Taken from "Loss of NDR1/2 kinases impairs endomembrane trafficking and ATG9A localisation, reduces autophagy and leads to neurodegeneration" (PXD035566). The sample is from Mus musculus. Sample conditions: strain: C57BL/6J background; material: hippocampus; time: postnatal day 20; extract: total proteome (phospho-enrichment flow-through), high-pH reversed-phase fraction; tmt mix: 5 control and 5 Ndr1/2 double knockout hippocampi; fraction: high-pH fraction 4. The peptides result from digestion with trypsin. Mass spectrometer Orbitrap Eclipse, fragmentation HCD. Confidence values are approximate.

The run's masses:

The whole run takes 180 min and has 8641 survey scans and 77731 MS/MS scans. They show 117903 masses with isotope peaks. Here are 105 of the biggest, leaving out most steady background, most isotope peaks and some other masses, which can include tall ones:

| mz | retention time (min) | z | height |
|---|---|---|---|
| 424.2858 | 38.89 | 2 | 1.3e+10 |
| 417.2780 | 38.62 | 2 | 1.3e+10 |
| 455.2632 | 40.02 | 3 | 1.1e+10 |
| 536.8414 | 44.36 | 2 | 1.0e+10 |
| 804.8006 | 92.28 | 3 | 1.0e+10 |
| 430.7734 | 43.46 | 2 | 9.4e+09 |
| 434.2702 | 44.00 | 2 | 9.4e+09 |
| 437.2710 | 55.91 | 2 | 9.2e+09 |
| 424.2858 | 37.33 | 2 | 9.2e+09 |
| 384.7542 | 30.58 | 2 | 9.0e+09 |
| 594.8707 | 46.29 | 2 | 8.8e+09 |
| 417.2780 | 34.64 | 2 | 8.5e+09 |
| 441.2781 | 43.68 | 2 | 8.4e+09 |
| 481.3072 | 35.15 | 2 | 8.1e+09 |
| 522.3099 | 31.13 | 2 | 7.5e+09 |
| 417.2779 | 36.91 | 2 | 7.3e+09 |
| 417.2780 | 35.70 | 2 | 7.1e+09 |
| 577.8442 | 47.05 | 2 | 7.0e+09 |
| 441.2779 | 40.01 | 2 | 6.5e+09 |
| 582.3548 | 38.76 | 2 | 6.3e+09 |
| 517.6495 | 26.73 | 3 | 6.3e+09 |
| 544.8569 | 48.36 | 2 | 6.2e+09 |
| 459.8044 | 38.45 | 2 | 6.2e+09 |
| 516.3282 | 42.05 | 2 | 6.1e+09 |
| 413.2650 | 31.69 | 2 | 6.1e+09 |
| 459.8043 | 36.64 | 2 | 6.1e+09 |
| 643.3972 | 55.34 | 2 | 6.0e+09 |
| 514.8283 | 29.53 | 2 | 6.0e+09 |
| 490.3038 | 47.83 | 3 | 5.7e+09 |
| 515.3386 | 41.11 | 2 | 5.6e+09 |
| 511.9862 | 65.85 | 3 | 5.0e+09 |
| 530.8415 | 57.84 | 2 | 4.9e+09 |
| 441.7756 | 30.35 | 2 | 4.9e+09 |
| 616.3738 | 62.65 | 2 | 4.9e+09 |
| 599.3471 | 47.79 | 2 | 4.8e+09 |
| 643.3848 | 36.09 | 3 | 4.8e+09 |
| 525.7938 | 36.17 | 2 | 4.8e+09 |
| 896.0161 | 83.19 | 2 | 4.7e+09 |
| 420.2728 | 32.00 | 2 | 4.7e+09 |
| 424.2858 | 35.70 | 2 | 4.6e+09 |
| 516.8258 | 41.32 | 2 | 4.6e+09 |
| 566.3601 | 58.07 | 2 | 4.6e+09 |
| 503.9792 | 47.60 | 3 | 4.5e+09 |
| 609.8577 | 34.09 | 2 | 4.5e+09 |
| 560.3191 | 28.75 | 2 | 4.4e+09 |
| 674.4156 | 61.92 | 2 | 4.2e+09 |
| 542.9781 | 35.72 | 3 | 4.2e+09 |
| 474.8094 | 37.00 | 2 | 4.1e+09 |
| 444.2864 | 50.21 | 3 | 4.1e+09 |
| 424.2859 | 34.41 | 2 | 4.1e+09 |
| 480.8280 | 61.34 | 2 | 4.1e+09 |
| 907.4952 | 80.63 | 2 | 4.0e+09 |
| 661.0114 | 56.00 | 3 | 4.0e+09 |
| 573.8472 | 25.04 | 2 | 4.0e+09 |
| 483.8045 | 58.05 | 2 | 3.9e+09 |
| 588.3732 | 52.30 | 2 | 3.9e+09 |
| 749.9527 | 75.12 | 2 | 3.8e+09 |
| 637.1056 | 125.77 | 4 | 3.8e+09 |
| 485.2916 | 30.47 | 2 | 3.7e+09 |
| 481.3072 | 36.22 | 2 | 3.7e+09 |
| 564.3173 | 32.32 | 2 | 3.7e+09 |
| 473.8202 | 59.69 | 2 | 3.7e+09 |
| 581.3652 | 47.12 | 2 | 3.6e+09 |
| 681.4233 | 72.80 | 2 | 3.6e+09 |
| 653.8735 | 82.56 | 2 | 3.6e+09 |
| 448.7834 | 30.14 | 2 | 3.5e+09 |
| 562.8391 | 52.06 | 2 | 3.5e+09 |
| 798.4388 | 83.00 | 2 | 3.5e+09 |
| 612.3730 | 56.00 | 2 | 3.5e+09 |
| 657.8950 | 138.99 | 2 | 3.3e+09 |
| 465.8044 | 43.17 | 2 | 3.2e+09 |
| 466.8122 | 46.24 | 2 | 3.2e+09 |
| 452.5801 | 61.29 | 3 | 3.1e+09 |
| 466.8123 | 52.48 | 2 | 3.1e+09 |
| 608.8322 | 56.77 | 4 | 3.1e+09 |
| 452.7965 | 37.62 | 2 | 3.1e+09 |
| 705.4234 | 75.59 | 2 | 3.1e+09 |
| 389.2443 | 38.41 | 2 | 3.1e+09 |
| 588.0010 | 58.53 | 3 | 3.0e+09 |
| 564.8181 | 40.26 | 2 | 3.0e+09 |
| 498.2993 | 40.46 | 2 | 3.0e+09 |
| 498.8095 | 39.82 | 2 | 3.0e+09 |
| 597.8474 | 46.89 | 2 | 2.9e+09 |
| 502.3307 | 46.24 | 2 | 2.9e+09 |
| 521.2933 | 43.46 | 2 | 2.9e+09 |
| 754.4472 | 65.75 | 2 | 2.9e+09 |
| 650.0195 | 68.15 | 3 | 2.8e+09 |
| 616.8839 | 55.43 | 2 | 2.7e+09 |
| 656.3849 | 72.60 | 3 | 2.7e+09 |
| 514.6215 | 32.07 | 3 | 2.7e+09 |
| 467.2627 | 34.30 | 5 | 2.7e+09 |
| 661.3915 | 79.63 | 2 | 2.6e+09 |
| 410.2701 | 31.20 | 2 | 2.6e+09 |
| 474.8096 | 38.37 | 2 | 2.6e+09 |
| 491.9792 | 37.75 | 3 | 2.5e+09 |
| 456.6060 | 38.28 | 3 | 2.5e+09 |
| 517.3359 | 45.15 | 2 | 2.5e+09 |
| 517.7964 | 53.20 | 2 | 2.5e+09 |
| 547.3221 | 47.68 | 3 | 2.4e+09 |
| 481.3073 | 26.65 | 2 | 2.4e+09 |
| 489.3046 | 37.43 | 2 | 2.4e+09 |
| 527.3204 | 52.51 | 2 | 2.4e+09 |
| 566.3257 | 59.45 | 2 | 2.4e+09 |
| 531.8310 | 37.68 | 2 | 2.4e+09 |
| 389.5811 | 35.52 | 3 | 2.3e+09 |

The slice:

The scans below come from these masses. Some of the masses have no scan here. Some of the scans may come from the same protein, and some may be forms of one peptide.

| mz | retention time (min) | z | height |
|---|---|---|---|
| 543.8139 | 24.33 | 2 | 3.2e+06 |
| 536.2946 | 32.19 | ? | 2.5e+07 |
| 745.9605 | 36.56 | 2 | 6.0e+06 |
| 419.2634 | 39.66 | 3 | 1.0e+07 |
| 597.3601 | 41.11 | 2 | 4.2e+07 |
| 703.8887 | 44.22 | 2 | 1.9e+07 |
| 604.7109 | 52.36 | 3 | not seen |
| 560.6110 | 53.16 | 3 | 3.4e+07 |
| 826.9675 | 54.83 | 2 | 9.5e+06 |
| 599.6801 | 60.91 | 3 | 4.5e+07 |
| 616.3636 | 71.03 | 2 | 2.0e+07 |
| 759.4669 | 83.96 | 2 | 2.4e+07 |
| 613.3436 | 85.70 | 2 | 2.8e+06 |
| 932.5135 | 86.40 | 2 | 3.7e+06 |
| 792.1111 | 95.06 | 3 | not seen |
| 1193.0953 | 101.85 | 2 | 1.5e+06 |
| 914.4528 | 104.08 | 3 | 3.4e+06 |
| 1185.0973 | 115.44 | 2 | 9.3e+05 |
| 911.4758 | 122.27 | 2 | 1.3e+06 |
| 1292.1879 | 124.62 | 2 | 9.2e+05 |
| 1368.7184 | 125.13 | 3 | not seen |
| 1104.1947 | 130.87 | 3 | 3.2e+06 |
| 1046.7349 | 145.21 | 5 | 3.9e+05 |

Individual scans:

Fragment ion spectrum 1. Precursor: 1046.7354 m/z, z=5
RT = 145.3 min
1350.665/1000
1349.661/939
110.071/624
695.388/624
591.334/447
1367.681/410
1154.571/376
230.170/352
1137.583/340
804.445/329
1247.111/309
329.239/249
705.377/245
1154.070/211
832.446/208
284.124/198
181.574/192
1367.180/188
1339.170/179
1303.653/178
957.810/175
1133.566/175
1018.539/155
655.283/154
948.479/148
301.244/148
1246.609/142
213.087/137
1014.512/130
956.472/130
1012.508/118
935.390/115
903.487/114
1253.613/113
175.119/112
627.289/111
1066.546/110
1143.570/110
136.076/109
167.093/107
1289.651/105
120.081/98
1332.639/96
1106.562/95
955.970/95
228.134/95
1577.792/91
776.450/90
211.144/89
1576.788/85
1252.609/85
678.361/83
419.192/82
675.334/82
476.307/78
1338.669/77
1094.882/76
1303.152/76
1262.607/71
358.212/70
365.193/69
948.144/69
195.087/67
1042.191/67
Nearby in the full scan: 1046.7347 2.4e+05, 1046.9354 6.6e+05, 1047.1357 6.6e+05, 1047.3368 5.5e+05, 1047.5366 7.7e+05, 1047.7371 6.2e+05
Leading candidate: no reliable match

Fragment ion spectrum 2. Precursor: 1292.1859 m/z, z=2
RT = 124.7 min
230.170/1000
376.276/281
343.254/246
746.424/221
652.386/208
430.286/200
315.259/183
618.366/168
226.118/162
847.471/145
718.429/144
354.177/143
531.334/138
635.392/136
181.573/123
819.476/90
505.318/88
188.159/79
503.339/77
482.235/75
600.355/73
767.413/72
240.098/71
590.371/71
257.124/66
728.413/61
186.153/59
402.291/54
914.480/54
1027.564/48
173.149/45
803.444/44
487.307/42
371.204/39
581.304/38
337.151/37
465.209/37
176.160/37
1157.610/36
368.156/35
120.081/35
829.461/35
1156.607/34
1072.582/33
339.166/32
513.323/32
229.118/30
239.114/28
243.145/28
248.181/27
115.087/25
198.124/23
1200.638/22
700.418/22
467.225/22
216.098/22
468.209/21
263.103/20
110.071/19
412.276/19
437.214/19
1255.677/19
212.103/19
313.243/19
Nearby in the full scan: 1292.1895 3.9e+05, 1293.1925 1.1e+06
Leading candidate: [+229.1629]-LSTSQTPQQQVELFDFEK[+229.1629] [almost certain]
Fragment annotation:
  120.081 immonium F
  198.124 internal PQ-CO
  216.098 internal SQ
  226.118 internal PQ
  229.118 internal VE
  230.170 tag ion
  257.124 internal QQ
  263.103 internal FD
  315.259 a1
  343.254 b1
  354.177 internal PQQ
  376.276 y1
  402.291 a2
  412.276 b2-H2O
  430.286 b2
  482.235 internal PQQQ
  487.307 y2-H2O
  503.339 a3
  505.318 y2
  513.323 b3-H2O
  531.334 b3
  581.304 internal PQQQV
  590.371 a4
  600.355 b4-H2O
  618.366 b4
  652.386 y3
  718.429 a5
  728.413 b5-H2O
  746.424 b5
  767.413 y4
  819.476 a6
  829.461 b6-H2O
  847.471 b6
  914.480 y5
  1027.564 y6
  1072.582 b8
  1156.607 y7
  1157.610 y7 iso1
  1200.638 b9
  1255.677 y8

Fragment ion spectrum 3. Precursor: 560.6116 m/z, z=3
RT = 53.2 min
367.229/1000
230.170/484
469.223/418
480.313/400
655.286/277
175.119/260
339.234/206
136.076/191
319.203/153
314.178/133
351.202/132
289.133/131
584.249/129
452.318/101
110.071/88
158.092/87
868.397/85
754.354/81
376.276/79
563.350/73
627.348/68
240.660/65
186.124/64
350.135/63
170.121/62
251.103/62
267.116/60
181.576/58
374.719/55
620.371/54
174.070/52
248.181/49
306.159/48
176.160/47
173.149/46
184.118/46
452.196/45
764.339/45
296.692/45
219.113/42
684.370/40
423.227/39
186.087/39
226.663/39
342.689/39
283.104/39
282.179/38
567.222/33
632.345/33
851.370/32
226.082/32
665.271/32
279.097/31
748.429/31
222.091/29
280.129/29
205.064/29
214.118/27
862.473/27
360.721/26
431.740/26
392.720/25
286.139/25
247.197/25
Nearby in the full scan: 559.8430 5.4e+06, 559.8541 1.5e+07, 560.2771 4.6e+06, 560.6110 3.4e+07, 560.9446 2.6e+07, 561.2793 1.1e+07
Leading candidate: [+229.1629]-HIM[+15.9949]GQNVADYMR [almost certain]
Fragment annotation:
  110.071 immonium H
  136.076 immonium Y
  158.092 y1-NH3
  175.119 y1
  184.118 b1++
  186.087 internal GQ
  186.124 internal NV-CO
  205.064 internal M[+15.9949]G
  214.118 internal NV
  230.170 tag ion
  240.660 b2++
  251.103 internal DY-CO
  279.097 internal DY
  286.139 internal VAD
  289.133 y2-NH3
  306.159 y2
  314.178 b3++
  339.234 a1
  342.689 b4++
  350.135 internal ADY
  367.229 b1
  452.196 y3-NH3
  452.318 a2
  469.223 y3
  480.313 b2
  563.350 b3-CH4SO
  567.222 y4-NH3
  584.249 y4
  620.371 b4-CH4SO
  627.348 b3
  655.286 y5
  684.370 b4
  748.429 b5-CH4SO
  754.354 y6
  851.370 y7-NH3
  862.473 b6-CH4SO
  868.397 y7

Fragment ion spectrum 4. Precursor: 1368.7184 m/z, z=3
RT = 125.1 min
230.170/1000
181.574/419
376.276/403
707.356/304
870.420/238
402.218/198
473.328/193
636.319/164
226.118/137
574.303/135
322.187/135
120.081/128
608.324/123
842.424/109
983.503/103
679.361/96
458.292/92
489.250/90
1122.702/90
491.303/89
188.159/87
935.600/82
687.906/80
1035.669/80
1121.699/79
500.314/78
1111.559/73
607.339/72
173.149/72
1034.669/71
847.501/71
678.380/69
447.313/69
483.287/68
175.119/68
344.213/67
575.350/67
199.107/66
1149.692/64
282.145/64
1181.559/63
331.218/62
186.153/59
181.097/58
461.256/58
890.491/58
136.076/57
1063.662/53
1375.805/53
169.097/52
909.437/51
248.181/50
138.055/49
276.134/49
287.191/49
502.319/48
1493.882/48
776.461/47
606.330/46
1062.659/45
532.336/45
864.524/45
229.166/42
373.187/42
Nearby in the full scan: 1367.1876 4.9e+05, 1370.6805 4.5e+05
Leading candidate: [+229.1629]-NRPPVAVVSPQFQEISLPTTSTIIDGSQSTDDDK[+229.1629] selected as M+3 [highly likely]
Fragment annotation:
  120.081 immonium F
  230.170 tag ion
  344.213 b1
  373.187 internal PQF
  376.276 y1
  483.287 b2-NH3
  491.303 y2
  500.314 b2
  575.350 b9++
  606.330 y3
  607.339 y3 iso1
  687.906 b11++
  776.461 b5-NH3
  847.501 b6-NH3
  864.524 b6
  909.437 y6
  1034.669 a8
  1035.669 a8 iso1
  1062.659 b8
  1063.662 b8 iso1
  1121.699 a9
  1122.702 a9 iso1
  1149.692 b9

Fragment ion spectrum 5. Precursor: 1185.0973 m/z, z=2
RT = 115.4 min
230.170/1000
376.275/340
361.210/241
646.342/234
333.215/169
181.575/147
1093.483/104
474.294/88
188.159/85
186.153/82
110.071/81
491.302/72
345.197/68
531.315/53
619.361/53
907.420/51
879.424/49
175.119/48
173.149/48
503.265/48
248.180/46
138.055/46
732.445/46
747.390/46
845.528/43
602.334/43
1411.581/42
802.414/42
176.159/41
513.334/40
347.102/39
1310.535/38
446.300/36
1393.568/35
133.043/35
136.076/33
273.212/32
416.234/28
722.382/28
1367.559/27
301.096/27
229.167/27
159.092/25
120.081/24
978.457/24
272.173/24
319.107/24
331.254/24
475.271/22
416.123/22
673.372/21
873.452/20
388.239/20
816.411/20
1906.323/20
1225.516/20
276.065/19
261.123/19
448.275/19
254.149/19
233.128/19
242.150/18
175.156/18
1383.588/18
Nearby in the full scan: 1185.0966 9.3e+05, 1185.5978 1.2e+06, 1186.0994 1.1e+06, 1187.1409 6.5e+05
Leading candidate: [+229.1629]-MLGDTC[+57.0215]ADC[+57.0215]GTILLQDK[+229.1629] [almost certain]
Fragment annotation:
  133.043 immonium C(cam)
  230.170 tag ion
  242.150 internal LQ
  276.065 internal DC[+57.0215]
  301.096 internal C[+57.0215]GT-H2O
  319.107 internal C[+57.0215]GT
  333.215 a1
  347.102 internal C[+57.0215]AD
  361.210 b1
  376.275 y1
  446.300 a2
  474.294 b2
  491.302 y2
  531.315 b3
  602.334 y3-NH3
  619.361 y3
  646.342 b4
  732.445 y4
  747.390 b5
  845.528 y5
  879.424 a6
  907.420 b6
  978.457 b7
  1093.483 b8
  1310.535 b10
  1383.588 a11
  1393.568 b11-H2O
  1411.581 b11

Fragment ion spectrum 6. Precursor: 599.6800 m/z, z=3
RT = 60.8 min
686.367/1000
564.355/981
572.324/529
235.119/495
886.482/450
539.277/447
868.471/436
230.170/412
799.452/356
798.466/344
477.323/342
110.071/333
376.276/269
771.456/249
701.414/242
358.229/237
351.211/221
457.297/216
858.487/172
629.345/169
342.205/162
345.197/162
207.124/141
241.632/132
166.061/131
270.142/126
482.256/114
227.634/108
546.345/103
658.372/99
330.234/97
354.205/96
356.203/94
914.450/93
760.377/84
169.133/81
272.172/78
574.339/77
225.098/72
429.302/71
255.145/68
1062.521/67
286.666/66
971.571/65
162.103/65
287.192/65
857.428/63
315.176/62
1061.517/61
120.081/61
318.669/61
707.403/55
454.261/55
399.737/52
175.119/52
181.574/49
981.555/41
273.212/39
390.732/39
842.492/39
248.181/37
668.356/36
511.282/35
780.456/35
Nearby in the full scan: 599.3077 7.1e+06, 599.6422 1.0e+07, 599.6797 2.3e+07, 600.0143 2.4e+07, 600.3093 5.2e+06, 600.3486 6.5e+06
Leading candidate: [+229.1629]-GAVDGGLSIPHSTK[+229.1629] [almost certain]
Fragment annotation:
  110.071 immonium H
  207.124 internal PH-CO
  225.098 internal HS
  230.170 tag ion
  235.119 internal PH
  287.192 b1
  330.234 a2
  342.205 y4-H2O++
  351.211 y4++
  358.229 b2
  376.276 y1
  390.732 y5-H2O++
  399.737 y5++
  429.302 a3
  457.297 b3
  477.323 y2
  546.345 y3-H2O
  564.355 y3
  572.324 b4
  629.345 b5
  658.372 a6
  668.356 b6-H2O
  686.367 b6
  701.414 y4
  771.456 a7
  780.456 y5-H2O
  798.466 y5
  799.452 b7
  858.487 a8
  868.471 b8-H2O
  886.482 b8
  981.555 b9-H2O

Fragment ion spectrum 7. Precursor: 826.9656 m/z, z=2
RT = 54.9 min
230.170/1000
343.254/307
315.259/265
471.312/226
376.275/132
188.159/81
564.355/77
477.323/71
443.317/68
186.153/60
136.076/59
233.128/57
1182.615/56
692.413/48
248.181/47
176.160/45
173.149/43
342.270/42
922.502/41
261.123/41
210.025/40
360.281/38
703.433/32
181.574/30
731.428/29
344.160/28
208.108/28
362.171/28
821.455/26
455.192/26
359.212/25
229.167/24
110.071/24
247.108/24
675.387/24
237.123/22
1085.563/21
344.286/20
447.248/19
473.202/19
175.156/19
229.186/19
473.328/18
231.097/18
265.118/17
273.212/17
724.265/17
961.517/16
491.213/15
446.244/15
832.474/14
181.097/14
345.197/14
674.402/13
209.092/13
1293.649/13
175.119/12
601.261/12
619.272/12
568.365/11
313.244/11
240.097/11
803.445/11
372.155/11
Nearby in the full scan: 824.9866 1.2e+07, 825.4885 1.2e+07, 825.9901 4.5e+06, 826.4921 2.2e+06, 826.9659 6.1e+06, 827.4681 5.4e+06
Leading candidate: [+229.1629]-IQPYTEQSTK[+229.1629] [almost certain]
Fragment annotation:
  136.076 immonium Y
  230.170 tag ion
  231.097 internal TE
  233.128 internal PY-CO
  237.123 internal YT-CO
  247.108 internal YT-H2O
  261.123 internal PY
  265.118 internal YT
  315.259 a1
  343.254 b1
  344.160 internal PYT-H2O
  362.171 internal PYT
  376.275 y1
  443.317 a2
  471.312 b2
  477.323 y2
  491.213 internal PYTE
  564.355 y3
  568.365 b3
  619.272 internal PYTEQ
  674.402 y4-H2O
  675.387 y4-NH3
  692.413 y4
  703.433 a4
  731.428 b4
  803.445 y5-H2O
  821.455 y5
  832.474 b5
  922.502 y6
  961.517 b6
  1085.563 y7
  1182.615 y8
  1293.649 y9-NH3

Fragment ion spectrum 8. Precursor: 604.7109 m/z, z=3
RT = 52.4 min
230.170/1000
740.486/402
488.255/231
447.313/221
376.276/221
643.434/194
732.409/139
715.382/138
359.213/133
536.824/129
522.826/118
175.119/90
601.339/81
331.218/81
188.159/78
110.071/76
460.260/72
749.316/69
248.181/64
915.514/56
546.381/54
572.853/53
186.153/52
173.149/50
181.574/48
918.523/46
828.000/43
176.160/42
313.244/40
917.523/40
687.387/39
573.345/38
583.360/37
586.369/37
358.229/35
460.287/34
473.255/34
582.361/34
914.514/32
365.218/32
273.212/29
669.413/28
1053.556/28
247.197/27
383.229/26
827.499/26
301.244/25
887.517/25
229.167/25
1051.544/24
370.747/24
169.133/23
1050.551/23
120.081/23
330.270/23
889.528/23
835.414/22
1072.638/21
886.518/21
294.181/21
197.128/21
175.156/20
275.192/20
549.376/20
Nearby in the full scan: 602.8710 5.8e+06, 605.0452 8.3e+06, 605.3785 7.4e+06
Leading candidate: [+229.1629]-EEINK[+229.1629]PPVAK[+229.1629] [almost certain]
Fragment annotation:
  169.133 internal PV-CO
  197.128 internal PV
  230.170 tag ion
  294.181 internal PPV
  331.218 a1
  359.213 b1
  365.218 internal PPVA
  370.747 y5++
  376.276 y1
  447.313 y2
  460.260 a2
  488.255 b2
  536.824 b5++
  546.381 y3
  549.376 y6++
  573.345 a3
  601.339 b3
  643.434 y4
  687.387 a4
  715.382 b4
  740.486 y5
  1072.638 b5

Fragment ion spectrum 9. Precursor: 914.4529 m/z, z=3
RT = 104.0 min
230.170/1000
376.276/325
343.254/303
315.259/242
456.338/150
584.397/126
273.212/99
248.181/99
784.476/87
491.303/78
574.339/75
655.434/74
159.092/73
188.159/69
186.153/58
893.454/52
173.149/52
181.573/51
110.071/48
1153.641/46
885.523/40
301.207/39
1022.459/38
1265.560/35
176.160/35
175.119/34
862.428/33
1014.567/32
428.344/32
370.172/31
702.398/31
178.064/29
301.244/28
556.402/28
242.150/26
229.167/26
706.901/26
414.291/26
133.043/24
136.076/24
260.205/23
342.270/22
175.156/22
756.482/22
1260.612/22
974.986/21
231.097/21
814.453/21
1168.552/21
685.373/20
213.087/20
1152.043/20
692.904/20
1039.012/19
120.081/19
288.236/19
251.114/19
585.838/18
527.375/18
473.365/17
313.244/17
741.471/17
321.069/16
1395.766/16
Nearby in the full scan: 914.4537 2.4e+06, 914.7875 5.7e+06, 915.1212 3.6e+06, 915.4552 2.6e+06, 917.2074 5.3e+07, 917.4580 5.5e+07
Leading candidate: [+229.1629]-LLQAETERLEGWC[+57.0215]C[+57.0215]QM[+15.9949]DK[+229.1629] [almost certain]
Fragment annotation:
  133.043 immonium C(cam)
  159.092 immonium W
  213.087 internal ET-H2O
  230.170 tag ion
  231.097 internal ET
  242.150 internal LQ
  315.259 a1
  321.069 internal C[+57.0215]C[+57.0215]
  343.254 b1
  376.276 y1
  428.344 a2
  456.338 b2
  491.303 y2
  556.402 a3
  574.339 y3-CH4SO
  584.397 b3
  585.838 b8++
  655.434 b4
  702.398 y4-CH4SO
  706.901 b10++
  756.482 a5
  784.476 b5
  862.428 y5-CH4SO
  885.523 b6
  1014.567 b7
  1022.459 y6-CH4SO
  1153.641 b8-NH3
  1265.560 y8-CH4SO
  1395.766 b10-NH3

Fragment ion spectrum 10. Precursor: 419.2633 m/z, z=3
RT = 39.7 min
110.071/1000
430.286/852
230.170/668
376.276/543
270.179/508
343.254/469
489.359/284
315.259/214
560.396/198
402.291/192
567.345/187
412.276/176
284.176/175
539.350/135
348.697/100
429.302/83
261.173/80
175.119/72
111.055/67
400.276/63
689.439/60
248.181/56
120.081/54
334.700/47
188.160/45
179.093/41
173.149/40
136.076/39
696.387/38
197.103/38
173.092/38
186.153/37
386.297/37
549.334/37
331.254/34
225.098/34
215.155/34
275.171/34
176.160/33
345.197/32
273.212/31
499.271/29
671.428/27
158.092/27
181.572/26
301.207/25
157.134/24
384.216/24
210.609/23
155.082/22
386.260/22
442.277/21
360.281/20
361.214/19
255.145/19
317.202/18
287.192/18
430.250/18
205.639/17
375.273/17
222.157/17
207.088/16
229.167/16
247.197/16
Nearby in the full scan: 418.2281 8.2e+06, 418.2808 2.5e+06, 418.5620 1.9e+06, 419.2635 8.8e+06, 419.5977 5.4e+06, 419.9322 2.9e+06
Leading candidate: [+229.1629]-LSHEALK[+229.1629] [almost certain]
Fragment annotation:
  110.071 immonium H
  197.103 internal SH-CO
  207.088 internal SH-H2O
  225.098 internal SH
  230.170 tag ion
  275.171 b3-H2O++
  284.176 b3++
  315.259 a1
  343.254 b1
  348.697 b4++
  376.276 y1
  384.216 b5++
  402.291 a2
  412.276 b2-H2O
  430.286 b2
  489.359 y2
  539.350 a3
  549.334 b3-H2O
  560.396 y3
  567.345 b3
  671.428 y4-H2O
  689.439 y4
  696.387 b4

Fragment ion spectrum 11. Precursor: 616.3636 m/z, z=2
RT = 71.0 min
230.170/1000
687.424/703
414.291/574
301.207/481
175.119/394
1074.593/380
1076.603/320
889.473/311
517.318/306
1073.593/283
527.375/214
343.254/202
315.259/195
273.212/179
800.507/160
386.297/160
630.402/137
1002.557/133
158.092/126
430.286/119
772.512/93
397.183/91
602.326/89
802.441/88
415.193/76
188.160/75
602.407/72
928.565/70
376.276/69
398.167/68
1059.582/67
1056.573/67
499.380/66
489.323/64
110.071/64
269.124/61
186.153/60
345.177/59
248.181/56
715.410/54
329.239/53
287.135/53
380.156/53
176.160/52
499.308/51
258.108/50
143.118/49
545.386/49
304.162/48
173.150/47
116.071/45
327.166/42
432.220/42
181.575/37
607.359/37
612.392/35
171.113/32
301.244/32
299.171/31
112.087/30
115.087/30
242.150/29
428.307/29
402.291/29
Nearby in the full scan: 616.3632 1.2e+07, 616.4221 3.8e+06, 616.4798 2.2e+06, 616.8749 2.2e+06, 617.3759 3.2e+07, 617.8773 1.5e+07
Leading candidate: [+229.1629]-LSSIGIQER [almost certain]
Fragment annotation:
  112.087 immonium R-NH3
  158.092 y1-NH3
  175.119 y1
  230.170 tag ion
  287.135 y2-NH3
  299.171 internal GIQ
  304.162 y2
  315.259 a1
  343.254 b1
  345.177 internal SSIG
  402.291 a2
  415.193 y3-NH3
  430.286 b2
  432.220 y3
  489.323 a3
  499.308 b3-H2O
  517.318 b3
  602.326 y5
  602.407 a4
  607.359 precursor-H2O++
  612.392 b4-H2O
  630.402 b4
  687.424 b5
  715.410 y6
  772.512 a6
  800.507 b6
  802.441 y7
  889.473 y8
  928.565 b7

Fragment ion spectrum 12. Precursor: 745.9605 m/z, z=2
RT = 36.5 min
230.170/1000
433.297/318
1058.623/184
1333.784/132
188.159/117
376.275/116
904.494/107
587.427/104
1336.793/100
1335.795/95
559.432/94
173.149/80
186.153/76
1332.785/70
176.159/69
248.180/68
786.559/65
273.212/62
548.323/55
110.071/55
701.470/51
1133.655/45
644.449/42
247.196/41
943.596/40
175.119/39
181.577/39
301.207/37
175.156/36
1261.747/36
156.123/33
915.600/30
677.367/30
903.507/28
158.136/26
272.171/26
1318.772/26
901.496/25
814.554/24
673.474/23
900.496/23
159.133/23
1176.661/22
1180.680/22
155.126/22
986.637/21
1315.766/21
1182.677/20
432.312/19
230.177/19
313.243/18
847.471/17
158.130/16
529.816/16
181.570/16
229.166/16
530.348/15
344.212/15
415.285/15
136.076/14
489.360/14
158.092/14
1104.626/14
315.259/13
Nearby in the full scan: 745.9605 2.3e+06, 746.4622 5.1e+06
Leading candidate: [+229.1629]-K[+229.1629]GGLEDGK[+229.1629] [almost certain]
Fragment annotation:
  230.170 tag ion
  376.275 y1
  415.285 y2-H2O
  433.297 y2
  529.816 b6++
  548.323 y3
  559.432 a1
  587.427 b1
  644.449 b2
  673.474 a3
  677.367 y4
  701.470 b3
  786.559 a4
  814.554 b4
  847.471 y6
  904.494 y7
  915.600 a5
  943.596 b5
  1058.623 b6

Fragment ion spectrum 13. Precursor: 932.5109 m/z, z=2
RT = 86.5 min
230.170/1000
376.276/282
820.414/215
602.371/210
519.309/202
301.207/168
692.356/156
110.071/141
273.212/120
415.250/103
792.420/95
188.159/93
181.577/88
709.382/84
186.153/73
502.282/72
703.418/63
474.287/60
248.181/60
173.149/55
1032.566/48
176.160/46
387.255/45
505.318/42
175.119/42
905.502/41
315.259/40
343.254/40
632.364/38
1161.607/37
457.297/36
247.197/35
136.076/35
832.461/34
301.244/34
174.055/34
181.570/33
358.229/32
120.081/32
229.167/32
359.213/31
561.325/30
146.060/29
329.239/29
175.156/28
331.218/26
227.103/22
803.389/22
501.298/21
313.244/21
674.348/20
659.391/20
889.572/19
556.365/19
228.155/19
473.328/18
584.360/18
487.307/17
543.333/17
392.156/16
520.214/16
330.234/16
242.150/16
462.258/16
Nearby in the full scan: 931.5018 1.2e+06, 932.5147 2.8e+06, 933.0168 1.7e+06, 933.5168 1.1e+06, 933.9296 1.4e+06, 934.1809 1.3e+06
Leading candidate: [+229.1629]-ANSW[+3.9949]QLVETPEK[+229.1629] [highly likely]
Fragment annotation:
  230.170 tag ion
  273.212 a1
  301.207 b1
  376.276 y1
  387.255 a2
  392.156 internal NSW[+3.9949]
  415.250 b2
  474.287 a3
  487.307 y2-H2O
  502.282 b3
  505.318 y2
  520.214 internal NSW[+3.9949]Q
  584.360 y3-H2O
  602.371 y3
  674.348 b4-H2O
  692.356 b4
  703.418 y4
  792.420 a5
  803.389 b5-NH3
  820.414 b5
  832.461 y5
  1032.566 b7
  1161.607 b8

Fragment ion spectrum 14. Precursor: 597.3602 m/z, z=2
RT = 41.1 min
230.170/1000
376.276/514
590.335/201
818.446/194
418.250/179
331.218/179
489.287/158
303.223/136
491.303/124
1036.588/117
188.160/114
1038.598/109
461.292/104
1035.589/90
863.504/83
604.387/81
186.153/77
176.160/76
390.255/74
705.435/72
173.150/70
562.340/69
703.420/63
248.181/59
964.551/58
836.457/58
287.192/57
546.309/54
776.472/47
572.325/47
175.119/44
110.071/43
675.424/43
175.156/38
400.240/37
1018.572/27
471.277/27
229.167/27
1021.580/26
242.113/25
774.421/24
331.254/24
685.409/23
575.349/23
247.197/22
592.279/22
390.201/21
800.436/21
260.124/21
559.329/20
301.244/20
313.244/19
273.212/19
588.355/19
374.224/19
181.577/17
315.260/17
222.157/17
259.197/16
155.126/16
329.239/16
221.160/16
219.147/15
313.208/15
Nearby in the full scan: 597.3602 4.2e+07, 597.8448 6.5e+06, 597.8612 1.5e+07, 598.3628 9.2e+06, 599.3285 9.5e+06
Leading candidate: [+229.1629]-TSATLDK[+229.1629] [almost certain]
Fragment annotation:
  230.170 tag ion
  242.113 internal SAT-H2O
  260.124 internal SAT
  303.223 a1
  331.218 b1
  376.276 y1
  390.255 a2
  400.240 b2-H2O
  418.250 b2
  461.292 a3
  471.277 b3-H2O
  489.287 b3
  491.303 y2
  562.340 a4
  572.325 b4-H2O
  588.355 precursor-H2O++
  590.335 b4
  604.387 y3
  675.424 a5
  685.409 b5-H2O
  703.420 b5
  705.435 y4
  776.472 y5
  800.436 b6-H2O
  818.446 b6
  863.504 y6

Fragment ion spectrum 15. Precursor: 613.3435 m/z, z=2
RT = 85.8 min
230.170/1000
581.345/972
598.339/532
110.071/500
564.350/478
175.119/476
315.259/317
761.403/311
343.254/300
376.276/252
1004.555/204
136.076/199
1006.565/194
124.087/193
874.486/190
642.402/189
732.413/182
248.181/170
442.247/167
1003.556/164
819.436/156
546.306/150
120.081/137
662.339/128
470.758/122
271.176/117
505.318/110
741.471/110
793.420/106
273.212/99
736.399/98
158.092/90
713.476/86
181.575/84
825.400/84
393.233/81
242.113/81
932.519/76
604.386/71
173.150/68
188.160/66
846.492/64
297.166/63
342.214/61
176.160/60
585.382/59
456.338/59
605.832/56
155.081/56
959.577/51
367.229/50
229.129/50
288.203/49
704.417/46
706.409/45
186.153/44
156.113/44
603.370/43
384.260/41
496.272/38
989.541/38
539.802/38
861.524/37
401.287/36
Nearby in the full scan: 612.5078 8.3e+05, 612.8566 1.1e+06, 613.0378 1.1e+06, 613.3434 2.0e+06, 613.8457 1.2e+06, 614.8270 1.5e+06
Leading candidate: [+229.1629]-LM[+15.9949]GDYLLR [almost certain]
Fragment annotation:
  136.076 immonium Y
  158.092 y1-NH3
  175.119 y1
  230.170 tag ion
  271.176 y2-NH3
  288.203 y2
  315.259 a1
  343.254 b1
  384.260 y3-NH3
  401.287 y3
  564.350 y4
  581.345 precursor-CH4SO++
  598.339 b4-CH4SO
  662.339 b4
  736.399 y6
  761.403 b5-CH4SO
  819.436 y7-CH4SO
  825.400 b5
  874.486 b6-CH4SO

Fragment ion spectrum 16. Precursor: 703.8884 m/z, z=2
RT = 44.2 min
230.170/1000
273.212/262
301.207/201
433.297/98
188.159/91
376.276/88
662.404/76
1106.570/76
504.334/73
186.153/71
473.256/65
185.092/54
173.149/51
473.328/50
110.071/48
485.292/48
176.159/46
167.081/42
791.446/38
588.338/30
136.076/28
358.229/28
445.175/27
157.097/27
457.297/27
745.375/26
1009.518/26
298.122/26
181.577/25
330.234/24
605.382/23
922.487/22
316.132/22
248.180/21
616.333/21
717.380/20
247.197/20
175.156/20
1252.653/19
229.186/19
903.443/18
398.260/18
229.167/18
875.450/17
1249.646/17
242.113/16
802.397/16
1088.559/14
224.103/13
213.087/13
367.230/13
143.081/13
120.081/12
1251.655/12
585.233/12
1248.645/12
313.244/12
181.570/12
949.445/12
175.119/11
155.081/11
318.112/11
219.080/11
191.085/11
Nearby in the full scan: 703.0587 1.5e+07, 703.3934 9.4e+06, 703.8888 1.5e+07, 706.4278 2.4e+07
Leading candidate: [+229.1629]-APSMEGTAGK[+229.1629] [almost certain]
Fragment annotation:
  230.170 tag ion
  273.212 a1
  298.122 internal PSM-H2O
  301.207 b1
  316.132 internal PSM
  318.112 internal MEG
  376.276 y1
  398.260 b2
  433.297 y2
  445.175 internal PSME
  457.297 a3
  485.292 b3
  504.334 y3
  588.338 a4
  605.382 y4
  616.333 b4
  662.404 y5
  717.380 a5
  745.375 b5
  791.446 y6
  802.397 b6
  875.450 a7
  903.443 b7
  922.487 y7
  1009.518 y8
  1088.559 y9-H2O
  1106.570 y9

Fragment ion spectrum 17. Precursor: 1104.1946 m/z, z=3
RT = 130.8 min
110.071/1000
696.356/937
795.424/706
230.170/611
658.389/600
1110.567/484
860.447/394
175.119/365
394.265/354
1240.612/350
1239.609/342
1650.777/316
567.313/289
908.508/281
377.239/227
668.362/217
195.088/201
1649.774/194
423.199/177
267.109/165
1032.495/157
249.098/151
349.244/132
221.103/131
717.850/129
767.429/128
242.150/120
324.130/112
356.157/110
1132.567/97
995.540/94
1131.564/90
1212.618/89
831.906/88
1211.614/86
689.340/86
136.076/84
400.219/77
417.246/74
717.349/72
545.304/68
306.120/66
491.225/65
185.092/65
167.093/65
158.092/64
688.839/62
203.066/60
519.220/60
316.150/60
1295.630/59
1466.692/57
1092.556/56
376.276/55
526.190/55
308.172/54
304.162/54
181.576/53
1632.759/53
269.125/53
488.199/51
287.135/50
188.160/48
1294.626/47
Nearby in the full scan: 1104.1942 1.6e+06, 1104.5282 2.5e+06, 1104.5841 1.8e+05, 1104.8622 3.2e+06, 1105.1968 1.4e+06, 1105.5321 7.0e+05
Leading candidate: unidentified

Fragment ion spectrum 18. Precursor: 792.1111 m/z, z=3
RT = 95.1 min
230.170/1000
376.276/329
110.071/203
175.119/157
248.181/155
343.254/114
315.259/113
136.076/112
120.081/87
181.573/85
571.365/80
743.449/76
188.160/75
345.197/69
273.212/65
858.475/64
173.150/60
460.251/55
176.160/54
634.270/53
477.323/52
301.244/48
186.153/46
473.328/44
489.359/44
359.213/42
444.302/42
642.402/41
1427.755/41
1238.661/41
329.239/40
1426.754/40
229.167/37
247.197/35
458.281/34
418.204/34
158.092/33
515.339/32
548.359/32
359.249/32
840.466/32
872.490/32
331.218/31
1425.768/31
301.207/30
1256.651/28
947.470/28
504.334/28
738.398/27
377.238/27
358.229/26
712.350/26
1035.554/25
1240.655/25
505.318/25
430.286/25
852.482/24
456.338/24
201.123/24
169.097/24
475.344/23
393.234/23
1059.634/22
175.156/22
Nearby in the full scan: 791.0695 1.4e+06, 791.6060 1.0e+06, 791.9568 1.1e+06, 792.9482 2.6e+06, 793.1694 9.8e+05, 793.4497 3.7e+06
Leading candidate: [+229.1629]-ILDATDQESLELK[+229.1629]PTSR [almost certain]
Fragment annotation:
  158.092 y1-NH3
  175.119 y1
  230.170 tag ion
  315.259 a1
  343.254 b1
  456.338 b2
  460.251 y4
  571.365 b3
  642.402 b4
  743.449 b5
  840.466 b6-H2O
  858.475 b6
  1059.634 y7

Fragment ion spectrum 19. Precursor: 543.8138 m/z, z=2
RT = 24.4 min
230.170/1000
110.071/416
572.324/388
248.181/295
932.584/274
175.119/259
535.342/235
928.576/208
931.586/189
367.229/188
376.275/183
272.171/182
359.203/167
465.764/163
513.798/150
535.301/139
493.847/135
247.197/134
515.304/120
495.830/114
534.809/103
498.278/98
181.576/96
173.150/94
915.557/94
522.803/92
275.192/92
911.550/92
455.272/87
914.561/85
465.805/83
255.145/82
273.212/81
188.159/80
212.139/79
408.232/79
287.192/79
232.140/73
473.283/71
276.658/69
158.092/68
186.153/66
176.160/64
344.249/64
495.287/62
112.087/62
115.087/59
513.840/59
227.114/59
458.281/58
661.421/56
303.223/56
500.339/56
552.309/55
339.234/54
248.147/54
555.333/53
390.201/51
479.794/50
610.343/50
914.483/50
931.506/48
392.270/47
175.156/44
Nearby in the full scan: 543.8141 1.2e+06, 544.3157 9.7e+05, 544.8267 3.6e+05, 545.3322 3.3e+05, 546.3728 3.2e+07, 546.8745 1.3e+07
Leading candidate: [+229.1629]-GLGDSRPR [highly likely]
Fragment annotation:
  112.087 immonium R-NH3
  158.092 y1-NH3
  175.119 y1
  230.170 tag ion
  255.145 y2-NH3
  272.171 y2
  287.192 b1
  408.232 b6++
  498.278 y4-NH3
  515.304 y4
  534.809 precursor-H2O++
  535.301 precursor-NH3++
  572.324 b4

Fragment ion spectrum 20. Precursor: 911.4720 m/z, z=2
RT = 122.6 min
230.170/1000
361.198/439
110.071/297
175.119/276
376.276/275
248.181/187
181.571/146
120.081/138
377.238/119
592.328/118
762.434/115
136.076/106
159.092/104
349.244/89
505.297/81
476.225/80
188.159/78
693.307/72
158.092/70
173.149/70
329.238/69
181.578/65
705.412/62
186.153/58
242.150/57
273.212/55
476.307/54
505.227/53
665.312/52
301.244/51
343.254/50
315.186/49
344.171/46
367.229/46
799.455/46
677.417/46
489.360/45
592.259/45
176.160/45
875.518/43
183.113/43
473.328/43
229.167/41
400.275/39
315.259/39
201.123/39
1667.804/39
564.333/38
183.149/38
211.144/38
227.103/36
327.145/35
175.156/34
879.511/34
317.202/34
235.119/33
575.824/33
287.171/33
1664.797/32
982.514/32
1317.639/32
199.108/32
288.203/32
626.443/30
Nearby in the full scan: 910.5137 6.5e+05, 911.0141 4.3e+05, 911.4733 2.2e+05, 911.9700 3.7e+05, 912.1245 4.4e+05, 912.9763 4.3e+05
Leading candidate: [+229.1629]-FQSIGIQVEDDWR [almost certain]
Fragment annotation:
  120.081 immonium F
  158.092 y1-NH3
  159.092 immonium W
  175.119 y1
  230.170 tag ion
  344.171 y2-NH3
  349.244 a1
  361.198 y2
  377.238 b1
  476.225 y3
  505.297 b2
  564.333 a3
  592.328 b3
  677.417 a4
  705.412 b4
  762.434 b5
  875.518 b6
  1317.639 y11

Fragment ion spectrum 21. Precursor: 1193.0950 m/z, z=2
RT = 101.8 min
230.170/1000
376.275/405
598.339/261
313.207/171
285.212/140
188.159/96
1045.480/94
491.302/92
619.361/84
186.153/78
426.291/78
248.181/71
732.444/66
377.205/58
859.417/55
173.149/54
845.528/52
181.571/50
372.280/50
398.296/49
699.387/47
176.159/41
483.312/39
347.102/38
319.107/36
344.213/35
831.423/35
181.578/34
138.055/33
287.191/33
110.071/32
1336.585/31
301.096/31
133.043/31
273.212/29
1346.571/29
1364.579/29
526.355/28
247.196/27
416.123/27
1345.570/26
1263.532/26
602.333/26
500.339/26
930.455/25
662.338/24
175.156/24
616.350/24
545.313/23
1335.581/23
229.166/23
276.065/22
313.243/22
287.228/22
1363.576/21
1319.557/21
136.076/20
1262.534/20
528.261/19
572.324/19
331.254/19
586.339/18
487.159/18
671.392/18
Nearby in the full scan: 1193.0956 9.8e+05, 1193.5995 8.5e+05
Against scan 5, the neutral mass is about 16.00 Da heavier. Recurring here: scan 5's y1, y2, y3, y4 and y5. Moved by the same mass: scan 5's b1 to 377.205, b4 to 662.338.
Leading candidate: [+229.1629]-M[+15.9949]LGDTC[+57.0215]ADC[+57.0215]GTILLQDK[+229.1629] [highly likely]
Fragment annotation:
  133.043 immonium C(cam)
  230.170 tag ion
  376.275 y1
  377.205 b1
  426.291 b2-CH4SO
  483.312 b3-CH4SO
  491.302 y2
  598.339 b4-CH4SO
  602.333 y3-NH3
  619.361 y3
  662.338 b4
  699.387 b5-CH4SO
  732.444 y4
  845.528 y5
  859.417 b6-CH4SO
  930.455 b7-CH4SO
  1045.480 b8-CH4SO
  1262.534 b10-CH4SO
  1263.532 b10-CH4SO iso1
  1363.576 b11-CH4SO
  1364.579 b11-CH4SO iso1

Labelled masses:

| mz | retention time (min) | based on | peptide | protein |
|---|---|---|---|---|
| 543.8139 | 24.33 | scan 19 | [+229.1629]-GLGDSRPR | Dlgap4 |
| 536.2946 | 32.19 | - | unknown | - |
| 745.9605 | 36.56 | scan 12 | [+229.1629]-K[+229.1629]GGLEDGK[+229.1629] | Dlgap4 |
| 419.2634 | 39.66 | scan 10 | [+229.1629]-LSHEALK[+229.1629] | Cpt1a |
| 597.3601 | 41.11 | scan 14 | [+229.1629]-TSATLDK[+229.1629] | Dlgap4 |
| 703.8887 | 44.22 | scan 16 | [+229.1629]-APSMEGTAGK[+229.1629] | Dlgap4 |
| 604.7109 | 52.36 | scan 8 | [+229.1629]-EEINK[+229.1629]PPVAK[+229.1629] | Kiaa0319l |
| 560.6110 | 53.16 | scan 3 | [+229.1629]-HIM[+15.9949]GQNVADYMR | Rpl5 |
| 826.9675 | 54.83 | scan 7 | [+229.1629]-IQPYTEQSTK[+229.1629] | Kiaa0319l |
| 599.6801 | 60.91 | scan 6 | [+229.1629]-GAVDGGLSIPHSTK[+229.1629] | Rpl5 |
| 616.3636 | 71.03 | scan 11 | [+229.1629]-LSSIGIQER | a variant or close relative of Dlgap4 |
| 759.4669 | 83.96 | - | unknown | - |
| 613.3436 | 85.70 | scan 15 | [+229.1629]-LM[+15.9949]GDYLLR | Znrd2 |
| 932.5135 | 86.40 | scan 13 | [+229.1629]-ANSW[+3.9949]QLVETPEK[+229.1629] | Dlgap4 |
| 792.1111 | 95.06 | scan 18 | [+229.1629]-ILDATDQESLELK[+229.1629]PTSR | Kiaa0319l |
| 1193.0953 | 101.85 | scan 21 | [+229.1629]-M[+15.9949]LGDTC[+57.0215]ADC[+57.0215]GTILLQDK[+229.1629] | Znrd2 |
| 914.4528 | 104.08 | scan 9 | [+229.1629]-LLQAETERLEGWC[+57.0215]C[+57.0215]QM[+15.9949]DK[+229.1629] | Dlgap4 |
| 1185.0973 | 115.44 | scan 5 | [+229.1629]-MLGDTC[+57.0215]ADC[+57.0215]GTILLQDK[+229.1629] | Znrd2 |
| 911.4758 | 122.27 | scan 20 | [+229.1629]-FQSIGIQVEDDWR | Dlgap4 |
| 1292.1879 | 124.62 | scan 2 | [+229.1629]-LSTSQTPQQQVELFDFEK[+229.1629] | Cpt1a |
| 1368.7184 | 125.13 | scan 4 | [+229.1629]-NRPPVAVVSPQFQEISLPTTSTIIDGSQSTDDDK[+229.1629] selected as M+3 | Kiaa0319l |
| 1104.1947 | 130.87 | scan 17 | unknown | - |
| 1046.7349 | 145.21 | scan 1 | unknown | - |

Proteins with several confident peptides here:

- Scans 2 and 10: 2 peptides of Carnitine O-palmitoyltransferase 1, liver isoform (Cpt1a, P97742). These scans cover residues 23-29 and 684-701 of its 773 residues.
- Scans 3 and 6: 2 peptides of Large ribosomal subunit protein uL18 (Rpl5, P47962). These scans cover residues 165-178 and 198-209 of its 297 residues.
- Scans 4, 7, 8 and 18: 4 peptides of Dyslexia-associated protein KIAA0319-like protein (Kiaa0319l, Q8K135). These scans cover residues 404-437, 686-695, 830-839 and 969-985 of its 1048 residues.
- Scans 5, 15 and 21: 2 peptides of Protein ZNRD2 (Znrd2, P56873). These scans cover residues 37-44 and 48-64 of its 199 residues.
- Scans 9, 11, 12, 13, 14, 16, 19 and 20: 8 peptides of Disks large-associated protein 4 (Dlgap4, B1AZP2) or of its close relatives.